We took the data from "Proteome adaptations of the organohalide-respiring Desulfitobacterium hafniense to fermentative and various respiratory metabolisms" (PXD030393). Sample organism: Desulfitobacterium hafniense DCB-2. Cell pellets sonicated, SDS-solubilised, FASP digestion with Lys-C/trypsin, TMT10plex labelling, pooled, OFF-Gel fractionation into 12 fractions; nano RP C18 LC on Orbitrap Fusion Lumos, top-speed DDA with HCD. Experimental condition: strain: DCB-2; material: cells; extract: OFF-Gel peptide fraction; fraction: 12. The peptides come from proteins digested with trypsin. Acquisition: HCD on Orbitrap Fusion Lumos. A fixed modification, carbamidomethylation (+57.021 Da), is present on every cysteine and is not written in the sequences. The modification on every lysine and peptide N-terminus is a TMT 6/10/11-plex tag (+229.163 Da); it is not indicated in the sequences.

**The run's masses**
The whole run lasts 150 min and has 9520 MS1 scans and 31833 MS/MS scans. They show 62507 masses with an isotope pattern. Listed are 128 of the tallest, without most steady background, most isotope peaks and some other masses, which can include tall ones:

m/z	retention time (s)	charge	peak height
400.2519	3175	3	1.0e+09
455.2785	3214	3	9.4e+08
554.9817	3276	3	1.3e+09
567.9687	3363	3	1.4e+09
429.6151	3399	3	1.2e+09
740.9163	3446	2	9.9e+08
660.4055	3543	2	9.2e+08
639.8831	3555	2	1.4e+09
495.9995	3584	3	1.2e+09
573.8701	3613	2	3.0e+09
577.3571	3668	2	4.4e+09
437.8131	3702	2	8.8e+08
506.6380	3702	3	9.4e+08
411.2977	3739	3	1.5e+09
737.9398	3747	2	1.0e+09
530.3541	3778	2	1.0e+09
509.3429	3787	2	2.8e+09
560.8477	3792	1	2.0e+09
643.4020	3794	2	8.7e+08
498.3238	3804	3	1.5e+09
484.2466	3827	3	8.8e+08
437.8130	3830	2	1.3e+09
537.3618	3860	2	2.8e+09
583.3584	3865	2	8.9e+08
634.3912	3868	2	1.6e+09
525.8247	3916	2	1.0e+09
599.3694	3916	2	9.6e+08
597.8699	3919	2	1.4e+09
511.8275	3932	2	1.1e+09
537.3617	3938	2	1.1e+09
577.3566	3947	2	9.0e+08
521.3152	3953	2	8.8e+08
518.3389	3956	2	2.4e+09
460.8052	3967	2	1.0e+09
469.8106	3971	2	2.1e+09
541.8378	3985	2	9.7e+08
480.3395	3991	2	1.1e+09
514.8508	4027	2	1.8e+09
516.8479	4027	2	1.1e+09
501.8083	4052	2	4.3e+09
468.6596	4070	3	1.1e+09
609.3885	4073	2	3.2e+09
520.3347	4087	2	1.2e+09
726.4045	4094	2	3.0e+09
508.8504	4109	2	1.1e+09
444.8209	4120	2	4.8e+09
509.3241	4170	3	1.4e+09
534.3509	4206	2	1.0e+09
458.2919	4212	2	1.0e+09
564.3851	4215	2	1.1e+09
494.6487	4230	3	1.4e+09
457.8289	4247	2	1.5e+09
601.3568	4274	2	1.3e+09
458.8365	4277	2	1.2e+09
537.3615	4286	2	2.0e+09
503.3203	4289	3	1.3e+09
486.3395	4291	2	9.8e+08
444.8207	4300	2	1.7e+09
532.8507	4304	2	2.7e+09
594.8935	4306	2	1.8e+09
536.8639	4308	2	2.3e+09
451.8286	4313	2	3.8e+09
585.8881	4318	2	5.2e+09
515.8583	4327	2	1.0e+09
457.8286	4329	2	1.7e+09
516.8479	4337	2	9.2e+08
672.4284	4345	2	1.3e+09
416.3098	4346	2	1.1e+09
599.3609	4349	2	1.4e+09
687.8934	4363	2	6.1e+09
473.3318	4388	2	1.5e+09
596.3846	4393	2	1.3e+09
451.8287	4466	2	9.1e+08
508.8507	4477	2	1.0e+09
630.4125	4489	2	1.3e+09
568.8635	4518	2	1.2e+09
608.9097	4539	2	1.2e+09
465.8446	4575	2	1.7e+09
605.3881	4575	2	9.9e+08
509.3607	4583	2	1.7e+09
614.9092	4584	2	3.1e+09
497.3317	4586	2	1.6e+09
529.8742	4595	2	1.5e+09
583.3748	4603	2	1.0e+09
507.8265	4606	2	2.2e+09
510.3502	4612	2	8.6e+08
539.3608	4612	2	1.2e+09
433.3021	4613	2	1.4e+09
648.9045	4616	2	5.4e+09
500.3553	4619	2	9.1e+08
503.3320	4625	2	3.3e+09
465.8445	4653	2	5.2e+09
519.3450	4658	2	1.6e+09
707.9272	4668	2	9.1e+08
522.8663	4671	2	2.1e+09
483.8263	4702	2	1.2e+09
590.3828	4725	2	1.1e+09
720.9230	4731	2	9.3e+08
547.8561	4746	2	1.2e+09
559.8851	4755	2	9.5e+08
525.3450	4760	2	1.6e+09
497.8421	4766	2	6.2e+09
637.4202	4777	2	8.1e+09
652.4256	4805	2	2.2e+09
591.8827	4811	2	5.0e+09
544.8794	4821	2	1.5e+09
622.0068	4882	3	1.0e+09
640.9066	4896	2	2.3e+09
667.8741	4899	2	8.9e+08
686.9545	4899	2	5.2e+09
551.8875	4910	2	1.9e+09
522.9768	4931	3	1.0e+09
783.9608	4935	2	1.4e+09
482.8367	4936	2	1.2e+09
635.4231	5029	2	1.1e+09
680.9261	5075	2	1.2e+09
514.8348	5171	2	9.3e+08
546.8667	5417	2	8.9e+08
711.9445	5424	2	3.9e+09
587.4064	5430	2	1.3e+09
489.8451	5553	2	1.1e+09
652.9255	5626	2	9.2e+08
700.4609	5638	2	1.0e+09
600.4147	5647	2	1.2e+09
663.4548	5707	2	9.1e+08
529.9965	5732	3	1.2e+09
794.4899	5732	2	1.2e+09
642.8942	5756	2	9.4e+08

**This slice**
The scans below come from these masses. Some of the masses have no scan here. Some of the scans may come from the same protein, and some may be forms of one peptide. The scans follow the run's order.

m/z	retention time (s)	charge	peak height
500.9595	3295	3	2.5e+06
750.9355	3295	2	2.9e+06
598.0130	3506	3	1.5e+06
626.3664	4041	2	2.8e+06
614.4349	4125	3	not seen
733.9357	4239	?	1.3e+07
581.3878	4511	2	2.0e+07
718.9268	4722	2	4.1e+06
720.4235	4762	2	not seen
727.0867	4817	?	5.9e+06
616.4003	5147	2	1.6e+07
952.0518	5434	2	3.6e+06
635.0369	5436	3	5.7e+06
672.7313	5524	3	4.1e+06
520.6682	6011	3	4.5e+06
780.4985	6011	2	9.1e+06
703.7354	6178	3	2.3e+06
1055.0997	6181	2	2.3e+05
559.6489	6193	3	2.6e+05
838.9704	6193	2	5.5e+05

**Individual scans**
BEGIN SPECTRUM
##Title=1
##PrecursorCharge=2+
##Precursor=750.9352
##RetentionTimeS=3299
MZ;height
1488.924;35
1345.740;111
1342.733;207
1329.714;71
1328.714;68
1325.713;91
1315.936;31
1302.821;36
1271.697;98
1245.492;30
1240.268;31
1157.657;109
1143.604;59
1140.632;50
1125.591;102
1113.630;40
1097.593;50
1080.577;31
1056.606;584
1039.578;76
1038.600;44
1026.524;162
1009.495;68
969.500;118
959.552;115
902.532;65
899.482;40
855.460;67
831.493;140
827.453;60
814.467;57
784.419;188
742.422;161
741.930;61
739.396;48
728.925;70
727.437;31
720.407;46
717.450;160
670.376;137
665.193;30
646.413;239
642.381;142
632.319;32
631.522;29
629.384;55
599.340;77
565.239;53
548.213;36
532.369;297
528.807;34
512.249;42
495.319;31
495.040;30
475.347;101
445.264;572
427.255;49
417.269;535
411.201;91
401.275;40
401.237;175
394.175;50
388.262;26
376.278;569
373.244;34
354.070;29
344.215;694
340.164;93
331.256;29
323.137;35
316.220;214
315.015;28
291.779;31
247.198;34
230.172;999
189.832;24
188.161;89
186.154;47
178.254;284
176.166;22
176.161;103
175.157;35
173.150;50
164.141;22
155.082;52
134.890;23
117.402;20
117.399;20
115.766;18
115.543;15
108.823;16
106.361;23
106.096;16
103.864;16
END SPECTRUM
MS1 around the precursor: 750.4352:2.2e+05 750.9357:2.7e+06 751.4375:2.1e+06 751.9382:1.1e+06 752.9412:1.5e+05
Annotation:
m/z 155.082: int. PG
m/z 230.172: cleaved tag
m/z 316.220: a1
m/z 340.164: int. PGAN
m/z 344.215: b1
m/z 376.278: y1
m/z 411.201: int. PGANA
m/z 417.269: a2
m/z 427.255: b2-H2O
m/z 445.264: b2
m/z 475.347: y2
m/z 528.807: y9²⁺
m/z 532.369: y3
m/z 599.340: b4
m/z 629.384: y4-NH3
m/z 642.381: a5
m/z 646.413: y4
m/z 670.376: b5
m/z 717.450: y5
m/z 741.930: precursor-H2O²⁺
m/z 742.422: precursor-NH3²⁺
m/z 784.419: b6
m/z 814.467: y6-NH3
m/z 831.493: y6
m/z 855.460: b7
m/z 902.532: y7
m/z 959.552: y8
m/z 969.500: b8
m/z 1009.495: b9-NH3
m/z 1026.524: b9
m/z 1039.578: y9-NH3
m/z 1056.606: y9
m/z 1097.593: a10
m/z 1125.591: b10
m/z 1140.632: y10-NH3
m/z 1157.657: y10
Suggested sequence: NTPGANANGVK
Reliability: 0.99

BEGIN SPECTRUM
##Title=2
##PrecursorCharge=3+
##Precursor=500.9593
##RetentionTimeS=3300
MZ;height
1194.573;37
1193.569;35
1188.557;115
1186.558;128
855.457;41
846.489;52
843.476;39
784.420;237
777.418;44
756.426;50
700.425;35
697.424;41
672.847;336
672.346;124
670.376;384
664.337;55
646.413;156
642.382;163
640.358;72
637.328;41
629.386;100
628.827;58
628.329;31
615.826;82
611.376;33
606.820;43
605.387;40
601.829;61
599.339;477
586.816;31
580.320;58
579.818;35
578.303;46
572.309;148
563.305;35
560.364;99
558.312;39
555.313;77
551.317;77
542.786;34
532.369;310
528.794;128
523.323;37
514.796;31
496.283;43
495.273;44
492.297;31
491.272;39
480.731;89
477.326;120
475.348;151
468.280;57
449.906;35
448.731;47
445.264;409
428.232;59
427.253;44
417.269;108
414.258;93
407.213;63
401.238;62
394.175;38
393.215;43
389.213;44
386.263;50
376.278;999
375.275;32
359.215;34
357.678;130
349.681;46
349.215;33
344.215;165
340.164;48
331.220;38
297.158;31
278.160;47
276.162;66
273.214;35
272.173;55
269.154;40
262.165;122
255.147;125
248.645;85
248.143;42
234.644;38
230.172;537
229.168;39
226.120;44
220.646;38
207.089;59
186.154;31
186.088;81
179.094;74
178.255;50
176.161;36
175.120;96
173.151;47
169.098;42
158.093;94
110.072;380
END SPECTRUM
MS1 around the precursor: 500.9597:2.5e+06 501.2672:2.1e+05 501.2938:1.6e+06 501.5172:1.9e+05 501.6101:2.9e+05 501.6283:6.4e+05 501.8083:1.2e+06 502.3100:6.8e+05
The same neutral mass as scan 1, at another charge and at about the same time. The peaks in common include scan 1's b4, b5, b6, b7, y1, y2, y3 and y4.
Annotation:
m/z 226.120: int. PGA
m/z 230.172: cleaved tag
m/z 340.164: int. PGAN
m/z 344.215: b1
m/z 376.278: y1
m/z 417.269: a2
m/z 427.253: b2-H2O
m/z 445.264: b2
m/z 475.348: y2
m/z 532.369: y3
m/z 599.339: b4
m/z 629.386: y4-NH3
m/z 642.382: a5
m/z 646.413: y4
m/z 670.376: b5
m/z 700.425: y5-NH3
m/z 756.426: a6
m/z 784.420: b6
m/z 855.457: b7
Suggested sequence: NTPGANANGVK
Reliability: 0.99

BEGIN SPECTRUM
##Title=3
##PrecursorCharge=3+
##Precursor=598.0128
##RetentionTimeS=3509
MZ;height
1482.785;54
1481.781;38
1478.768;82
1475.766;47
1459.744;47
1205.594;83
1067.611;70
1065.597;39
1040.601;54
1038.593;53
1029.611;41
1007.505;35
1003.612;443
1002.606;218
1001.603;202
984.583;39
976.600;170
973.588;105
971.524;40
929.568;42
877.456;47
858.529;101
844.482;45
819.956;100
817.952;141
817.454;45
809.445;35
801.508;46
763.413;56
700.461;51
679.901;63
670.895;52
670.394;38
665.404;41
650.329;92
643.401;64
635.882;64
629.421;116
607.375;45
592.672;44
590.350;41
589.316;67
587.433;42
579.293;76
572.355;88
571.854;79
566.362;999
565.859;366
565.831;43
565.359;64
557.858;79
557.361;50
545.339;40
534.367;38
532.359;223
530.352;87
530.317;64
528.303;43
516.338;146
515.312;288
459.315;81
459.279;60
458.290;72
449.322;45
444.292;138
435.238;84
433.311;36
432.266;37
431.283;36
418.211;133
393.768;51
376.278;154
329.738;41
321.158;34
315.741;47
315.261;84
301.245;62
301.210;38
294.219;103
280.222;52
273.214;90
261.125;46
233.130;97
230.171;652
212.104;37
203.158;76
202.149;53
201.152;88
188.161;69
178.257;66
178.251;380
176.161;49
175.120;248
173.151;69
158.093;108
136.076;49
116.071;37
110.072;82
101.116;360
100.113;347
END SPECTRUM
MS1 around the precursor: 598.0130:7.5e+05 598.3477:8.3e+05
Annotation:
m/z 136.076: immonium Y
m/z 158.093: y1-NH3
m/z 175.120: y1
m/z 230.171: cleaved tag
m/z 294.219: b1²⁺
m/z 321.158: y2-NH3
m/z 329.738: b2²⁺
m/z 393.768: b3²⁺
m/z 418.211: y3-NH3
m/z 435.238: y3
m/z 458.290: b4²⁺
m/z 515.312: b5²⁺
m/z 571.854: b6²⁺
m/z 572.355: b6²⁺+i
m/z 579.293: y5
m/z 587.433: b1
m/z 607.375: b7²⁺
m/z 635.882: b8²⁺
m/z 650.329: y6
m/z 670.394: b9-H2O²⁺
m/z 670.895: b9-H2O²⁺+i
m/z 763.413: y7
m/z 877.456: y8
m/z 1029.611: b5
m/z 1205.594: y11
Suggested sequence: KAQENLAGSPYR
Reliability: 0.99

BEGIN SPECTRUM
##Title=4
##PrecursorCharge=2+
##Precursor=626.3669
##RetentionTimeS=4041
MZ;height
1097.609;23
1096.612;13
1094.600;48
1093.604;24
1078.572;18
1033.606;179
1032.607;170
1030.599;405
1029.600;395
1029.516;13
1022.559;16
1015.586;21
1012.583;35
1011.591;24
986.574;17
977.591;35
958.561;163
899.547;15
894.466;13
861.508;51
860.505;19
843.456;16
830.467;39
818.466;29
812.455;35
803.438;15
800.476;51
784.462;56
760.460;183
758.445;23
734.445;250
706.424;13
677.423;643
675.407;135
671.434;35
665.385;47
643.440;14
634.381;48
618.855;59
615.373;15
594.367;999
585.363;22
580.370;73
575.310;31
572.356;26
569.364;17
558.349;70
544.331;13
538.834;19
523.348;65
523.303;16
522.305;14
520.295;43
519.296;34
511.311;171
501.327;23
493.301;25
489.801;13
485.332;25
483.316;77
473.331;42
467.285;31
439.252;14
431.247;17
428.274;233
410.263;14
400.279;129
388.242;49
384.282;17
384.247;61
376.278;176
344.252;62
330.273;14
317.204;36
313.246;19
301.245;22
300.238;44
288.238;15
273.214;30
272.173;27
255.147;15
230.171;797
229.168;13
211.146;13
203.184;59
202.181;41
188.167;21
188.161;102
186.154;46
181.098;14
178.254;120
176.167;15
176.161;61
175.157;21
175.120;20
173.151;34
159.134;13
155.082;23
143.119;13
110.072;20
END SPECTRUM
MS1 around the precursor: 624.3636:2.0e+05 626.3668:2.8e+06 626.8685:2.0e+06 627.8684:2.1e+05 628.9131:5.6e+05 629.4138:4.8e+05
Annotation:
m/z 230.171: cleaved tag
m/z 376.278: y1
m/z 400.279: a2
m/z 410.263: b2-H2O
m/z 428.274: b2
m/z 511.311: b3-CH4SO
m/z 523.348: y2
m/z 575.310: b3
m/z 580.370: y3
m/z 594.367: precursor-CH4SO²⁺
m/z 665.385: b5-CH4SO
m/z 677.423: y4
m/z 760.460: y5-CH4SO
m/z 812.455: b6-CH4SO
m/z 861.508: y6-CH4SO
Suggested sequence: PTM[+15.9949]PGFK
Reliability: 0.98

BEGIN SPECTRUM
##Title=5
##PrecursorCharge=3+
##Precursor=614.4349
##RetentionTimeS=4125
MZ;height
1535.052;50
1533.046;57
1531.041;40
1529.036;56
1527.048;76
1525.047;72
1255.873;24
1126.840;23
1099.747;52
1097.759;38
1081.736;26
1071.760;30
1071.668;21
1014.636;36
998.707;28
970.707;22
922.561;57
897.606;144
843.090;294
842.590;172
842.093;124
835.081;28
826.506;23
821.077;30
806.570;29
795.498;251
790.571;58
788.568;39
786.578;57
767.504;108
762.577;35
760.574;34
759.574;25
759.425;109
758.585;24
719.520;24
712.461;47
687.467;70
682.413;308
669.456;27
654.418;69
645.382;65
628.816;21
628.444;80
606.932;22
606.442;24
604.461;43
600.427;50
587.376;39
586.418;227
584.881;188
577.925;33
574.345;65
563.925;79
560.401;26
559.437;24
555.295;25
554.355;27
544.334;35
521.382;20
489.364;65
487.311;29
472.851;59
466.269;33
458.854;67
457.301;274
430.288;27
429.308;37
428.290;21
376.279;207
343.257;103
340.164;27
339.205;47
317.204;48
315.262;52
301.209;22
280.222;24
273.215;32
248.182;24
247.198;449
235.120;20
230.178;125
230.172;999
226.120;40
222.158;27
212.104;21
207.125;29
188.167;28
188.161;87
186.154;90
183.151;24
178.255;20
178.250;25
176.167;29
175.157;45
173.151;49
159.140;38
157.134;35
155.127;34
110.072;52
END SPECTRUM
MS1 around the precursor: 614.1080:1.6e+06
Annotation:
m/z 230.172: cleaved tag
m/z 376.279: y1
m/z 472.851: b2²⁺
m/z 489.364: y2
m/z 521.382: b3²⁺
m/z 559.437: a1
m/z 577.925: b4²⁺
m/z 586.418: y3
m/z 628.444: b5²⁺
m/z 669.456: y4-H2O
m/z 687.467: y4
m/z 897.606: y6
m/z 1255.873: b5
Suggested sequence: KKPLTPLK
Reliability: 0.90

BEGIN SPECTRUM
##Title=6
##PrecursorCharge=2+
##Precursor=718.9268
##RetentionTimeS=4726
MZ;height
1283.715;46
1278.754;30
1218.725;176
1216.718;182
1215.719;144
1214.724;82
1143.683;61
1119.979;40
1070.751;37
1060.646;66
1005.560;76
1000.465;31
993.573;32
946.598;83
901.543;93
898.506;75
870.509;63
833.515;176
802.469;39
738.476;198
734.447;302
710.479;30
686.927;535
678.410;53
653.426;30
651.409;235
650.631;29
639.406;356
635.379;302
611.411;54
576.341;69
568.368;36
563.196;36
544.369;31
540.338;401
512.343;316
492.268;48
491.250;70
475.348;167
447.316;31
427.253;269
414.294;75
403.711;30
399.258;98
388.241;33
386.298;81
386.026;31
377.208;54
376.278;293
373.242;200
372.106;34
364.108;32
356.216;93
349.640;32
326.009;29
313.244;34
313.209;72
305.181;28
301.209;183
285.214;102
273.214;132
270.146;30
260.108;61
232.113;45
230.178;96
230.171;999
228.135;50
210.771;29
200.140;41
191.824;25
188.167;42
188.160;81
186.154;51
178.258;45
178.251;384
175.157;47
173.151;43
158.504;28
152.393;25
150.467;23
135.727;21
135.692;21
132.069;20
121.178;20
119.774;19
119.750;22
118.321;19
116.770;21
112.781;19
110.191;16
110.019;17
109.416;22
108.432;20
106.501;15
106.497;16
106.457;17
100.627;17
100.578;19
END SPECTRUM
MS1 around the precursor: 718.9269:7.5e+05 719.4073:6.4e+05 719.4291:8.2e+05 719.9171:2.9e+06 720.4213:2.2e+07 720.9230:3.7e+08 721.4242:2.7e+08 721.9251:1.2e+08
Annotation:
m/z 230.171: cleaved tag
m/z 376.278: y1
m/z 377.208: b1
m/z 427.253: b2-CH4SO
m/z 475.348: y2
m/z 491.250: b2
m/z 540.338: b3-CH4SO
m/z 576.341: a3
m/z 635.379: y3
m/z 639.406: b4-CH4SO
m/z 686.927: precursor-CH4SO²⁺
m/z 734.447: y4
m/z 738.476: b5-CH4SO
m/z 802.469: b5
m/z 833.515: y5
m/z 898.506: b6-CH4SO
m/z 946.598: y6
m/z 1060.646: y7
Suggested sequence: M[+15.9949]NIVVCVK
Reliability: 0.99

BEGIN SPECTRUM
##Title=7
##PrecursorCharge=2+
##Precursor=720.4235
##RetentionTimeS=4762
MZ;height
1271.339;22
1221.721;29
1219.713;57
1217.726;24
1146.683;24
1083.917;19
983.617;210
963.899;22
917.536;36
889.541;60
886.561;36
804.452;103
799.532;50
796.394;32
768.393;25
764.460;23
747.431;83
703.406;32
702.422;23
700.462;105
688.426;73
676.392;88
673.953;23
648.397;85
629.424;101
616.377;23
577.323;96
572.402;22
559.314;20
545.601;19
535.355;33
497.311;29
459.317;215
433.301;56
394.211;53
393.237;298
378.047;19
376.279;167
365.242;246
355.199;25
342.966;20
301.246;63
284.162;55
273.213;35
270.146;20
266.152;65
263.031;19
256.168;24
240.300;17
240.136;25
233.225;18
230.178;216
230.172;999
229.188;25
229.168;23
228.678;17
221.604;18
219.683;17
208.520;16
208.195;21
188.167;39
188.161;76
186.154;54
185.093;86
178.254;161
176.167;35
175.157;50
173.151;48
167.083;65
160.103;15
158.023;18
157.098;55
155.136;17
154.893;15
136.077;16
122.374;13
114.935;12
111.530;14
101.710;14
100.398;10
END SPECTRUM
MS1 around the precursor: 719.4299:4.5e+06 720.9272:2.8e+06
Annotation:
m/z 136.077: immonium Y
m/z 230.172: cleaved tag
m/z 266.152: int. PSV-H2O
m/z 284.162: int. PSV
m/z 355.199: int. PSVA
m/z 365.242: a1
m/z 376.279: y1
m/z 393.237: b1
m/z 459.317: y2-CH4SO
m/z 559.314: b3-H2O
m/z 572.402: y3-CH4SO
m/z 577.323: b3
m/z 629.424: y4-CH4SO
m/z 648.397: a4
m/z 676.392: b4
m/z 688.426: precursor-CH4SO²⁺
m/z 700.462: y5-CH4SO
m/z 747.431: b5
m/z 764.460: y5
m/z 799.532: y6-CH4SO
m/z 804.452: b6
m/z 886.561: y7-CH4SO
m/z 889.541: a7
m/z 917.536: b7
m/z 983.617: y8-CH4SO
Suggested sequence: YPSVAGIM[+15.9949]K
Reliability: 0.99

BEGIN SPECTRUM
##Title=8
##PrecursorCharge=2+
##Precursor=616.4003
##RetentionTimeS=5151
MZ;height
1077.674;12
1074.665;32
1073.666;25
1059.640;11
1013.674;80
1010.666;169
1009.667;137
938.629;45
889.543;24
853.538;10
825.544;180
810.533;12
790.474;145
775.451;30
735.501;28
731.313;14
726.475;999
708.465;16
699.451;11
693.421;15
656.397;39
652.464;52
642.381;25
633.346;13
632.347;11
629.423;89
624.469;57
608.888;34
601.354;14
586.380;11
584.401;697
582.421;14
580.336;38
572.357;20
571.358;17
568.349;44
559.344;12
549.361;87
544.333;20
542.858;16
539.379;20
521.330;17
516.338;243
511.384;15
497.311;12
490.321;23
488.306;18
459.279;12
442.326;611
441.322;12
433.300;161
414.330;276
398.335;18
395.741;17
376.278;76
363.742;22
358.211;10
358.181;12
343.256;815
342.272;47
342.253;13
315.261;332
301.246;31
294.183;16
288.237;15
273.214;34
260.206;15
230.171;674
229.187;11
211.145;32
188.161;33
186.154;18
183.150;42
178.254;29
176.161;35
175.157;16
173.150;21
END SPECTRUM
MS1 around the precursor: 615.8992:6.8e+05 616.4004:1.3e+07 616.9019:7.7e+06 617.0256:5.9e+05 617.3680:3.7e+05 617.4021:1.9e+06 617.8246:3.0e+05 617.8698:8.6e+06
Annotation:
m/z 230.171: cleaved tag
m/z 315.261: a1
m/z 343.256: b1
m/z 358.181: int. PLM[+15.9949]
m/z 363.742: y5-CH4SO²⁺
m/z 376.278: y1
m/z 395.741: y5²⁺
m/z 414.330: a2
m/z 433.300: y2
m/z 442.326: b2
m/z 511.384: a3
m/z 516.338: y3-CH4SO
m/z 539.379: b3
m/z 580.336: y3
m/z 584.401: precursor-CH4SO²⁺
m/z 624.469: a4
m/z 629.423: y4-CH4SO
m/z 652.464: b4
m/z 693.421: y4
m/z 726.475: y5-CH4SO
m/z 735.501: b5-CH4SO
m/z 790.474: y5
m/z 825.544: y6-CH4SO
m/z 889.543: y6
Suggested sequence: LVPLM[+15.9949]GK
Reliability: 0.99

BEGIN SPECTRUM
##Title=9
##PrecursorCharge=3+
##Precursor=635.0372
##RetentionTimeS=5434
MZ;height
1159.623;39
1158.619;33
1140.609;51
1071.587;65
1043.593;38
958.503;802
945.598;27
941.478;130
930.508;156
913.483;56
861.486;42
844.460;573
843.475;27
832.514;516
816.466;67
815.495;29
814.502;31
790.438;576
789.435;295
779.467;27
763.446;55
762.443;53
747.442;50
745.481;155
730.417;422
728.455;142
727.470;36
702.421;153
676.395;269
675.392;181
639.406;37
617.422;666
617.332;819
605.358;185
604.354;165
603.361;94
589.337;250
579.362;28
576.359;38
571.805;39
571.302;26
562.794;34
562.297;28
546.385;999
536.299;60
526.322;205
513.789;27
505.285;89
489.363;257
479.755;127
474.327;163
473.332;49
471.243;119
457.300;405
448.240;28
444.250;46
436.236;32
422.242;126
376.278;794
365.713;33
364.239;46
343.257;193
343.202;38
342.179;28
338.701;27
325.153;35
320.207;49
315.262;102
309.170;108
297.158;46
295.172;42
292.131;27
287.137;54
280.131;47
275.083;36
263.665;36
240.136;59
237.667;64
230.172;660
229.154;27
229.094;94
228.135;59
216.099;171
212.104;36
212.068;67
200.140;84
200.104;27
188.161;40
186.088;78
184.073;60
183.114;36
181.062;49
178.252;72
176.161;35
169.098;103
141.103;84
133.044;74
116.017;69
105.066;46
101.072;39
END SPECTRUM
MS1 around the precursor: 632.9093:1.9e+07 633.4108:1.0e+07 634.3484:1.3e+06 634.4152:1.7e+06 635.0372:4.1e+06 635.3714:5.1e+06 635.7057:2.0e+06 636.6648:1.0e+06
Annotation:
m/z 101.072: immonium Q
m/z 133.044: immonium C(cam)
m/z 200.104: int. QA
m/z 200.140: int. LN-CO
m/z 216.099: int. SQ
m/z 228.135: int. LN
m/z 229.094: int. NN
m/z 230.172: cleaved tag
m/z 275.083: int. NC
m/z 287.137: int. SQA
m/z 315.262: a1
m/z 342.179: int. LNN
m/z 343.257: b1
m/z 376.278: y1
m/z 457.300: b2
m/z 489.363: y2
m/z 546.385: y3
m/z 589.337: a3
m/z 617.332: b3
m/z 617.422: y4
m/z 702.421: a4
m/z 728.455: y5-NH3
m/z 730.417: b4
m/z 745.481: y5
m/z 814.502: y6-H2O
m/z 815.495: y6-NH3
m/z 816.466: a5
m/z 832.514: y6
m/z 844.460: b5
m/z 930.508: a6
m/z 941.478: b6-NH3
m/z 945.598: y7
m/z 958.503: b6
m/z 1043.593: a7
m/z 1071.587: b7
m/z 1140.609: b8-H2O
m/z 1158.619: b8
m/z 1159.623: b8+i
Suggested sequence: INCLNNISQAGLK
Reliability: 0.99

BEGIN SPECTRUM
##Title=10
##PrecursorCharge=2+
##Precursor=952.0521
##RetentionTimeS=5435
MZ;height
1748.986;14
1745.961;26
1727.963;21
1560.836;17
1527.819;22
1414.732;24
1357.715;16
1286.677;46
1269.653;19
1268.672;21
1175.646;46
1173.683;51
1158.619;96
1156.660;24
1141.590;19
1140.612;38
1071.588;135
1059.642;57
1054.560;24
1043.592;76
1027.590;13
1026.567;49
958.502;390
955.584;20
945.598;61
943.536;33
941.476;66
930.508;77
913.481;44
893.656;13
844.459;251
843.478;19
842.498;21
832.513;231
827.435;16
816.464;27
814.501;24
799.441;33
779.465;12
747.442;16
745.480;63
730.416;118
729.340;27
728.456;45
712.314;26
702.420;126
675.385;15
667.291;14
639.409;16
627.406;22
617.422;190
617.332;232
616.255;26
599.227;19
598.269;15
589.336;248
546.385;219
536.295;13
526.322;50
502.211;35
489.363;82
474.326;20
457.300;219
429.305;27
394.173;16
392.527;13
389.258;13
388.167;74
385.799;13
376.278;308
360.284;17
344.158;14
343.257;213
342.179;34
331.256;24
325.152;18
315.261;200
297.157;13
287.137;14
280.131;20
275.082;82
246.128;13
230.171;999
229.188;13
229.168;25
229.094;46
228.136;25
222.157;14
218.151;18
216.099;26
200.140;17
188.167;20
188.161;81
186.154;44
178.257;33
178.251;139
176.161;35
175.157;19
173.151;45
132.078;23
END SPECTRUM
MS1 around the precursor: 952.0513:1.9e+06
Same neutral mass as scan 9, in a different charge state and at about the same time. Shared peaks include that scan's b8, y1, y2, y3, y4, y5, y6 and y7.
Annotation:
m/z 200.140: int. LN-CO
m/z 216.099: int. SQ
m/z 228.136: int. LN
m/z 229.094: int. NN
m/z 230.171: cleaved tag
m/z 275.082: int. NC
m/z 287.137: int. SQA
m/z 315.261: a1
m/z 342.179: int. LNN
m/z 343.257: b1
m/z 344.158: int. SQAG
m/z 376.278: y1
m/z 388.167: int. NCL
m/z 429.305: a2
m/z 457.300: b2
m/z 489.363: y2
m/z 502.211: int. NCLN
m/z 546.385: y3
m/z 589.336: a3
m/z 617.332: b3
m/z 617.422: y4
m/z 702.420: a4
m/z 728.456: y5-NH3
m/z 730.416: b4
m/z 745.480: y5
m/z 814.501: y6-H2O
m/z 816.464: a5
m/z 827.435: b5-NH3
m/z 832.513: y6
m/z 844.459: b5
m/z 930.508: a6
m/z 941.476: b6-NH3
m/z 943.536: precursor-NH3²⁺
m/z 945.598: y7
m/z 958.502: b6
m/z 1043.592: a7
m/z 1054.560: b7-NH3
m/z 1059.642: y8
m/z 1071.588: b7
m/z 1140.612: b8-H2O
m/z 1141.590: b8-NH3
m/z 1156.660: y9-NH3
m/z 1158.619: b8
m/z 1173.683: y9
m/z 1268.672: b9-H2O
m/z 1269.653: b9-NH3
m/z 1286.677: b9
m/z 1357.715: b10
m/z 1414.732: b11
m/z 1527.819: b12
m/z 1560.836: y12
Suggested sequence: INCLNNISQAGLK
Reliability: 0.99

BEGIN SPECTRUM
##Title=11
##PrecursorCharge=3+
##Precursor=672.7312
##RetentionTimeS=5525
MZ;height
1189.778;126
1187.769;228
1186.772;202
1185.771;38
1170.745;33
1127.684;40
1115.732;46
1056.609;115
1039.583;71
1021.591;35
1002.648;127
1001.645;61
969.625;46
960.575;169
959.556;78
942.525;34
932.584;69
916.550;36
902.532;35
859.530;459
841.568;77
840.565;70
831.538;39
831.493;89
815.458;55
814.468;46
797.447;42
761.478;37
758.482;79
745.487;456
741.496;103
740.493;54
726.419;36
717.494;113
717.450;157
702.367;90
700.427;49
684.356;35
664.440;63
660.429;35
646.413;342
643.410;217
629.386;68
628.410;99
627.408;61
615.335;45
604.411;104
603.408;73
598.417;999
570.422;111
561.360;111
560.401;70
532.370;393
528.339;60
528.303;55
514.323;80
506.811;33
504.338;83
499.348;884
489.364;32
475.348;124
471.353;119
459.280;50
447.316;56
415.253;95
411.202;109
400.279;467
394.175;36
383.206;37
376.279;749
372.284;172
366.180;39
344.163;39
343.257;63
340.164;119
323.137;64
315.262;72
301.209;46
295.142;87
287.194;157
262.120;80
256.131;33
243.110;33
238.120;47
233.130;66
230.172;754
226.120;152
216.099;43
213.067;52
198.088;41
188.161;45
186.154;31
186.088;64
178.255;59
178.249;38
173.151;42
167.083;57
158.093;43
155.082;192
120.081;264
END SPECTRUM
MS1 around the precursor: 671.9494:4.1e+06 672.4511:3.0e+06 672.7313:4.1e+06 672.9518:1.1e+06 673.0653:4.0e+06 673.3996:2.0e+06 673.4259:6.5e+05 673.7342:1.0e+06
Relative to scan 2, the neutral mass is about 515.32 Da heavier. Recurring here: scan 2's y1, y2, y3 and y4. Shifted by that mass: scan 2's b1 to 859.530 (b6 here), b2 to 960.575 (b7 here).
Annotation:
m/z 120.081: immonium F
m/z 155.082: int. PG
m/z 158.093: int. AN-CO
m/z 186.088: int. AN
m/z 198.088: int. NT-H2O
m/z 216.099: int. NT
m/z 226.120: int. PGA
m/z 230.172: cleaved tag
m/z 238.120: int. TPG-H2O
m/z 243.110: int. GAN
m/z 256.131: int. TPG
m/z 262.120: int. FN
m/z 287.194: b1
m/z 340.164: int. PGAN
m/z 372.284: a2
m/z 376.279: y1
m/z 400.279: b2
m/z 411.202: int. PGANA
m/z 471.353: a3
m/z 475.348: y2
m/z 499.348: b3
m/z 532.370: y3
m/z 570.422: a4
m/z 598.417: b4
m/z 629.386: y4-NH3
m/z 646.413: y4
m/z 700.427: y5-NH3
m/z 717.450: y5
m/z 717.494: a5
m/z 745.487: b5
m/z 814.468: y6-NH3
m/z 831.493: y6
m/z 831.538: a6
m/z 859.530: b6
m/z 902.532: y7
m/z 932.584: a7
m/z 942.525: y8-NH3
m/z 959.556: y8
m/z 960.575: b7
m/z 1039.583: y9-NH3
m/z 1056.609: y9
Suggested sequence: GIVVFNTPGANANGVK
Reliability: 0.99
Likely also present: IGNLIVQK [z=2] - y2 504.338, b3 514.323, y3 603.408, b4 627.408, b5 740.493

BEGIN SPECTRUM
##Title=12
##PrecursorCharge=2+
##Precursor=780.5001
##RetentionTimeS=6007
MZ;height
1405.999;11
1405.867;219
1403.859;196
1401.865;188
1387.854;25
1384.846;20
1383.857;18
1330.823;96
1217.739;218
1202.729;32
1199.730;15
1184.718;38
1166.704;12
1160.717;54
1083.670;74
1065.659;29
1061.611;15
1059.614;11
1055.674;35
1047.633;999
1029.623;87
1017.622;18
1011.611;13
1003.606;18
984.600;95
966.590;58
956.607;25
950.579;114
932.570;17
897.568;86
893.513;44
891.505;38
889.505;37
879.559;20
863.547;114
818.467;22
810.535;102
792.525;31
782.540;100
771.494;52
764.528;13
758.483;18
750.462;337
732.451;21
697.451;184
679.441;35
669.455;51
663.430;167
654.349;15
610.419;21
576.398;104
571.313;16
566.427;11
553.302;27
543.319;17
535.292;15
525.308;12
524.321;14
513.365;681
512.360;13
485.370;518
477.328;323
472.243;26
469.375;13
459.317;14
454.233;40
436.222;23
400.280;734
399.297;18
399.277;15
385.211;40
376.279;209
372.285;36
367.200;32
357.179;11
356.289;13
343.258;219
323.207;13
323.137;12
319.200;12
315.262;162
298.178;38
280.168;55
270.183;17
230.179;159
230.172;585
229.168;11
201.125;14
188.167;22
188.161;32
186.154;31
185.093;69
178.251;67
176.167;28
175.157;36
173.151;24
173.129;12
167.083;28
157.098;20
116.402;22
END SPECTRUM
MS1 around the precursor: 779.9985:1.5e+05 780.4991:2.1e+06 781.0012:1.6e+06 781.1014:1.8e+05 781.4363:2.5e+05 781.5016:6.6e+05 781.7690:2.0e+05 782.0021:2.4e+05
Annotation:
m/z 157.098: int. PS-CO
m/z 167.083: int. PS-H2O
m/z 173.129: int. SI-CO
m/z 185.093: int. PS
m/z 201.125: int. SI
m/z 230.172: cleaved tag
m/z 280.168: int. LPS-H2O
m/z 298.178: int. LPS
m/z 315.262: a1
m/z 343.258: b1
m/z 372.285: a2
m/z 376.279: y1
m/z 385.211: int. PSIS
m/z 400.280: b2
m/z 459.317: y2-H2O
m/z 472.243: int. PSISS
m/z 477.328: y2
m/z 485.370: a3
m/z 513.365: b3
m/z 524.321: y8²⁺
m/z 571.313: int. PSISSV
m/z 576.398: y3
m/z 610.419: b4
m/z 663.430: y4
m/z 669.455: a5
m/z 679.441: b5-H2O
m/z 697.451: b5
m/z 732.451: y5-H2O
m/z 750.462: y5
m/z 771.494: precursor-H2O²⁺
m/z 782.540: a6
m/z 792.525: b6-H2O
m/z 810.535: b6
m/z 863.547: y6
m/z 879.559: b7-H2O
m/z 897.568: b7
m/z 932.570: y7-H2O
m/z 950.579: y7
m/z 956.607: a8
m/z 966.590: b8-H2O
m/z 984.600: b8
m/z 1029.623: y8-H2O
m/z 1047.633: y8
m/z 1055.674: a9
m/z 1065.659: b9-H2O
m/z 1083.670: b9
m/z 1160.717: y9
m/z 1166.704: b10-H2O
m/z 1184.718: b10
m/z 1199.730: y10-H2O
m/z 1217.739: y10
Suggested sequence: LGLPSISSVTK
Reliability: 0.99

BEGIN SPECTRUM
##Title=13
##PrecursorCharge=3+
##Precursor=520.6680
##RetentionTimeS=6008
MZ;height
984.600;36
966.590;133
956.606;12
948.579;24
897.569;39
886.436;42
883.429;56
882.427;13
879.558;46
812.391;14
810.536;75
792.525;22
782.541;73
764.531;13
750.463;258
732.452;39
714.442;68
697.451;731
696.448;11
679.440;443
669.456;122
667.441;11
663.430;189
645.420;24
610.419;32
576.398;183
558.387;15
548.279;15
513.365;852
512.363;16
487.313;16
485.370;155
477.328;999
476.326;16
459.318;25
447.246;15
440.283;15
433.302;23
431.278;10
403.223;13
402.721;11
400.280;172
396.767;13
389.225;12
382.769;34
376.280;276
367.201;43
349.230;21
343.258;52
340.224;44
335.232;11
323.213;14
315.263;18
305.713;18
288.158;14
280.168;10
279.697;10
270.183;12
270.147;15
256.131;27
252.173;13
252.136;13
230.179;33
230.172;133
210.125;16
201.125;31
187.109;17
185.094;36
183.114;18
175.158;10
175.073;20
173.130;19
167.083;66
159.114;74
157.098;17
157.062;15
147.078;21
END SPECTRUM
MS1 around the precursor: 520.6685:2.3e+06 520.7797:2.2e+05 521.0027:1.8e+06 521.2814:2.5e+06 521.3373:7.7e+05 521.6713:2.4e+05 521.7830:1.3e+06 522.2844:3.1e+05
Same neutral mass as scan 12, at another charge and at about the same time. The peaks in common include scan 12's b6, b7, b8, y1, y2, y3, y4 and y5.
Annotation:
m/z 147.078: int. SS-CO
m/z 157.062: int. SS-H2O
m/z 157.098: int. PS-CO
m/z 159.114: int. SV-CO
m/z 167.083: int. PS-H2O
m/z 173.130: int. SI-CO
m/z 175.073: int. SS
m/z 183.114: int. SI-H2O
m/z 185.094: int. PS
m/z 187.109: int. SV
m/z 201.125: int. SI
m/z 230.172: cleaved tag
m/z 270.147: int. SIS-H2O
m/z 279.697: y3-H2O²⁺
m/z 288.158: int. SIS
m/z 315.263: a1
m/z 323.213: y4-H2O²⁺
m/z 343.258: b1
m/z 376.280: y1
m/z 400.280: b2
m/z 459.318: y2-H2O
m/z 477.328: y2
m/z 485.370: a3
m/z 513.365: b3
m/z 558.387: y3-H2O
m/z 576.398: y3
m/z 610.419: b4
m/z 645.420: y4-H2O
m/z 663.430: y4
m/z 669.456: a5
m/z 679.440: b5-H2O
m/z 697.451: b5
m/z 732.452: y5-H2O
m/z 750.463: y5
m/z 782.541: a6
m/z 792.525: b6-H2O
m/z 810.536: b6
m/z 879.558: b7-H2O
m/z 897.569: b7
m/z 956.606: a8
m/z 966.590: b8-H2O
m/z 984.600: b8
Suggested sequence: LGLPSISSVTK
Reliability: 0.99

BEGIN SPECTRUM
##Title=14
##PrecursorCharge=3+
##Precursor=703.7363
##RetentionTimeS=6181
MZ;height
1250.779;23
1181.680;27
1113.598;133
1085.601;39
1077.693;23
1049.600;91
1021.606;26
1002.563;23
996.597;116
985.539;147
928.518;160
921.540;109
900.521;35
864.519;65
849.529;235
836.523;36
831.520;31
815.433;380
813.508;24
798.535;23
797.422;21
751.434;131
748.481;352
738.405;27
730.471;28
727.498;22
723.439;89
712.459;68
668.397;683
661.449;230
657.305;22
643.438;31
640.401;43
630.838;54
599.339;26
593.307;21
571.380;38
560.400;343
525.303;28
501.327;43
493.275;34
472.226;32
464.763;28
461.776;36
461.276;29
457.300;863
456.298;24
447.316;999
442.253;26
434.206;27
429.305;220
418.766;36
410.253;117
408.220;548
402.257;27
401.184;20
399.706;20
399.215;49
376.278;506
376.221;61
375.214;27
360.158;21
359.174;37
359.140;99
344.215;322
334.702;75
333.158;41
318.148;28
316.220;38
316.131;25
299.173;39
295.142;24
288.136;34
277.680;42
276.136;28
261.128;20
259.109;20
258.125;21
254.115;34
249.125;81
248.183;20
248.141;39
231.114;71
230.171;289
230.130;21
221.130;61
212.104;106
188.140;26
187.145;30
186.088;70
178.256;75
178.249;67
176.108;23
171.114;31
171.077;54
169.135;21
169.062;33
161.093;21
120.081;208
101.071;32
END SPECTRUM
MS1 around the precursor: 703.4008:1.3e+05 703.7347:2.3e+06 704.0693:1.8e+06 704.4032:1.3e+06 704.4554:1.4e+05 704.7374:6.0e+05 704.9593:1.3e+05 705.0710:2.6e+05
Annotation:
m/z 101.071: immonium Q
m/z 120.081: immonium F
m/z 171.114: int. LG
m/z 186.088: int. GQ
m/z 212.104: int. PN
m/z 221.130: int. FT-CO
m/z 230.171: cleaved tag
m/z 231.114: int. FT-H2O
m/z 248.141: int. QF-CO
m/z 249.125: int. FT
m/z 261.128: int. M[+15.9949]L
m/z 276.136: int. QF
m/z 299.173: int. LGQ
m/z 316.220: a1
m/z 318.148: int. M[+15.9949]LG
m/z 333.158: int. GQF
m/z 344.215: b1
m/z 359.140: int. PNM[+15.9949]
m/z 376.278: y1
m/z 429.305: a2
m/z 434.206: int. GQFT
m/z 447.316: y2
m/z 457.300: b2
m/z 472.226: int. IPNM[+15.9949]
m/z 560.400: y3
m/z 640.401: a4
m/z 643.438: y4-H2O
m/z 657.305: int. PNM[+15.9949]LGQ
m/z 661.449: y4
m/z 668.397: b4
m/z 730.471: y5-H2O
m/z 748.481: y5
m/z 751.434: b5-CH4SO
m/z 797.422: b5-H2O
m/z 815.433: b5
m/z 831.520: y6-H2O
m/z 849.529: y6
m/z 864.519: b6-CH4SO
m/z 900.521: a6
m/z 921.540: b7-CH4SO
m/z 928.518: b6
m/z 985.539: b7
m/z 996.597: y7
m/z 1049.600: b8-CH4SO
m/z 1085.601: a8
m/z 1113.598: b8
m/z 1181.680: y9
Suggested sequence: NIPNM[+15.9949]LGQFTSTLAK
Reliability: 0.99

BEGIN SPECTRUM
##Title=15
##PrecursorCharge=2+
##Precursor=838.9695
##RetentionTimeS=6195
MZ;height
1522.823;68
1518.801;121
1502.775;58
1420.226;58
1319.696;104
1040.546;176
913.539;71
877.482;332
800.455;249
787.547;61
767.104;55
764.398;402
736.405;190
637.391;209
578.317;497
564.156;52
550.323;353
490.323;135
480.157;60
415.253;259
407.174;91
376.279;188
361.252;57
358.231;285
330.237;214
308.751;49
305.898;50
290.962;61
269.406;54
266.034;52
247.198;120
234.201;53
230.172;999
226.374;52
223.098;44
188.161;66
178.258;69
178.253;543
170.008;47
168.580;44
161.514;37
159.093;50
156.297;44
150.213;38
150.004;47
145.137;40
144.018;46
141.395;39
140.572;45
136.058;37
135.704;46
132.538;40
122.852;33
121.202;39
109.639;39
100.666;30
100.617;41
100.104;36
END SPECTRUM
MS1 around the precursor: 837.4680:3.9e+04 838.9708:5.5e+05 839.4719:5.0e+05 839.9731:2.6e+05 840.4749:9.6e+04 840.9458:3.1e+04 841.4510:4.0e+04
Annotation:
m/z 159.093: immonium W
m/z 230.172: cleaved tag
m/z 330.237: a1
m/z 358.231: b1
m/z 376.279: y1
m/z 407.174: int. GYW
m/z 415.253: b2
m/z 490.323: y2
m/z 550.323: a3
m/z 578.317: b3
m/z 637.391: y3
m/z 736.405: a4
m/z 764.398: b4
m/z 800.455: y4
m/z 877.482: b5
m/z 913.539: y5
m/z 1040.546: b6
m/z 1319.696: y8
Suggested sequence: QGYWLYFNK
Reliability: 0.99

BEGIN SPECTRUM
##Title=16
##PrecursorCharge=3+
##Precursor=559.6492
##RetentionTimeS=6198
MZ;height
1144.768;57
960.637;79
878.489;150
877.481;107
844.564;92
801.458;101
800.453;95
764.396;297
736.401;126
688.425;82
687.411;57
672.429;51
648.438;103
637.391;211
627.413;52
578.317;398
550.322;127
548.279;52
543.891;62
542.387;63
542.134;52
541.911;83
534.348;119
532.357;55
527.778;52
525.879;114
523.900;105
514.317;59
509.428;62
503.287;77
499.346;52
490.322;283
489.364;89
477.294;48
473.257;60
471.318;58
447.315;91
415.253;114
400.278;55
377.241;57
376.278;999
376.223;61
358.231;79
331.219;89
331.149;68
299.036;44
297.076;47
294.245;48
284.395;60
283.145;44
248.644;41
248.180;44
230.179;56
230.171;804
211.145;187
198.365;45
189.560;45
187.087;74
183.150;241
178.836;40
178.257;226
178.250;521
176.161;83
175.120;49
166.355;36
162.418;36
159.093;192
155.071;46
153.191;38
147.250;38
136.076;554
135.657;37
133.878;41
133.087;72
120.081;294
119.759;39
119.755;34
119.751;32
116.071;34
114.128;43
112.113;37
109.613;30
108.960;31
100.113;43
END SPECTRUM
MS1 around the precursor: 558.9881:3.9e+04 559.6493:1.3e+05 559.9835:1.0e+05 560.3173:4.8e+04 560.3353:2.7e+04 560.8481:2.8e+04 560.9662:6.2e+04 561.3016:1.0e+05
The same neutral mass as scan 15, in a different charge state and at about the same time. Recurring here: that scan's b2, b3, b4, b5, y1, y2, y3 and y4.
Annotation:
m/z 120.081: immonium F
m/z 136.076: immonium Y
m/z 159.093: immonium W
m/z 230.171: cleaved tag
m/z 358.231: b1
m/z 376.278: y1
m/z 415.253: b2
m/z 490.322: y2
m/z 550.322: a3
m/z 578.317: b3
m/z 637.391: y3
m/z 736.401: a4
m/z 764.396: b4
m/z 800.453: y4
m/z 877.481: b5
Suggested sequence: QGYWLYFNK
Reliability: 0.99

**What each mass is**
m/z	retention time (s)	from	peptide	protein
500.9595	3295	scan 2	NTPGANANGVK	D-3-phosphoglycerate dehydrogenase (B8FWT1)
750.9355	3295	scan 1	NTPGANANGVK	D-3-phosphoglycerate dehydrogenase (B8FWT1)
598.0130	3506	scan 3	KAQENLAGSPYR	menG
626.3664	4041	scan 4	PTM[+15.9949]PGFK	menG
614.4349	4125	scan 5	KKPLTPLK	Electron transfer flavoprotein subunit beta (B8FXG6)
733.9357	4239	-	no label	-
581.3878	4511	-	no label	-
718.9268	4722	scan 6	M[+15.9949]NIVVCVK	Electron transfer flavoprotein subunit beta (B8FXG6)
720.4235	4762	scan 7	YPSVAGIM[+15.9949]K	Electron transfer flavoprotein subunit beta (B8FXG6)
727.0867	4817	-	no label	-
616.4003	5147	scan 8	LVPLM[+15.9949]GK	menG
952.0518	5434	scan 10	INCLNNISQAGLK	D-3-phosphoglycerate dehydrogenase (B8FWT1)
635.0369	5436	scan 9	INCLNNISQAGLK	D-3-phosphoglycerate dehydrogenase (B8FWT1)
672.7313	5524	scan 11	GIVVFNTPGANANGVK	D-3-phosphoglycerate dehydrogenase (B8FWT1)
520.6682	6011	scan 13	LGLPSISSVTK	Electron transfer flavoprotein subunit beta (B8FXG6)
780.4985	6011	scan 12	LGLPSISSVTK	Electron transfer flavoprotein subunit beta (B8FXG6)
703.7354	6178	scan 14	NIPNM[+15.9949]LGQFTSTLAK	D-3-phosphoglycerate dehydrogenase (B8FWT1)
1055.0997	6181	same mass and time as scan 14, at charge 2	NIPNM[+15.9949]LGQFTSTLAK	D-3-phosphoglycerate dehydrogenase (B8FWT1)
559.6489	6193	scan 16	QGYWLYFNK	menG
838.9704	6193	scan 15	QGYWLYFNK	menG

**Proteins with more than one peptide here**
- Scans 1, 2, 9, 10, 11 and 14: 4 peptides of D-3-phosphoglycerate dehydrogenase (Dhaf_4578, B8FWT1). These scans cover residues 4-16, 72-87 and 325-339 of its 387 residues.
- Scans 3, 4, 8, 15 and 16: 4 peptides of Demethylmenaquinone methyltransferase (menG, Q24W96). These scans cover residues 104-115 and 175-197 of its 253 residues.
- Scans 5, 6, 7, 12 and 13: 4 peptides of Electron transfer flavoprotein subunit beta (Dhaf_2862, B8FXG6). These scans cover residues 1-8, 135-145, 185-193 and 196-203 of its 257 residues.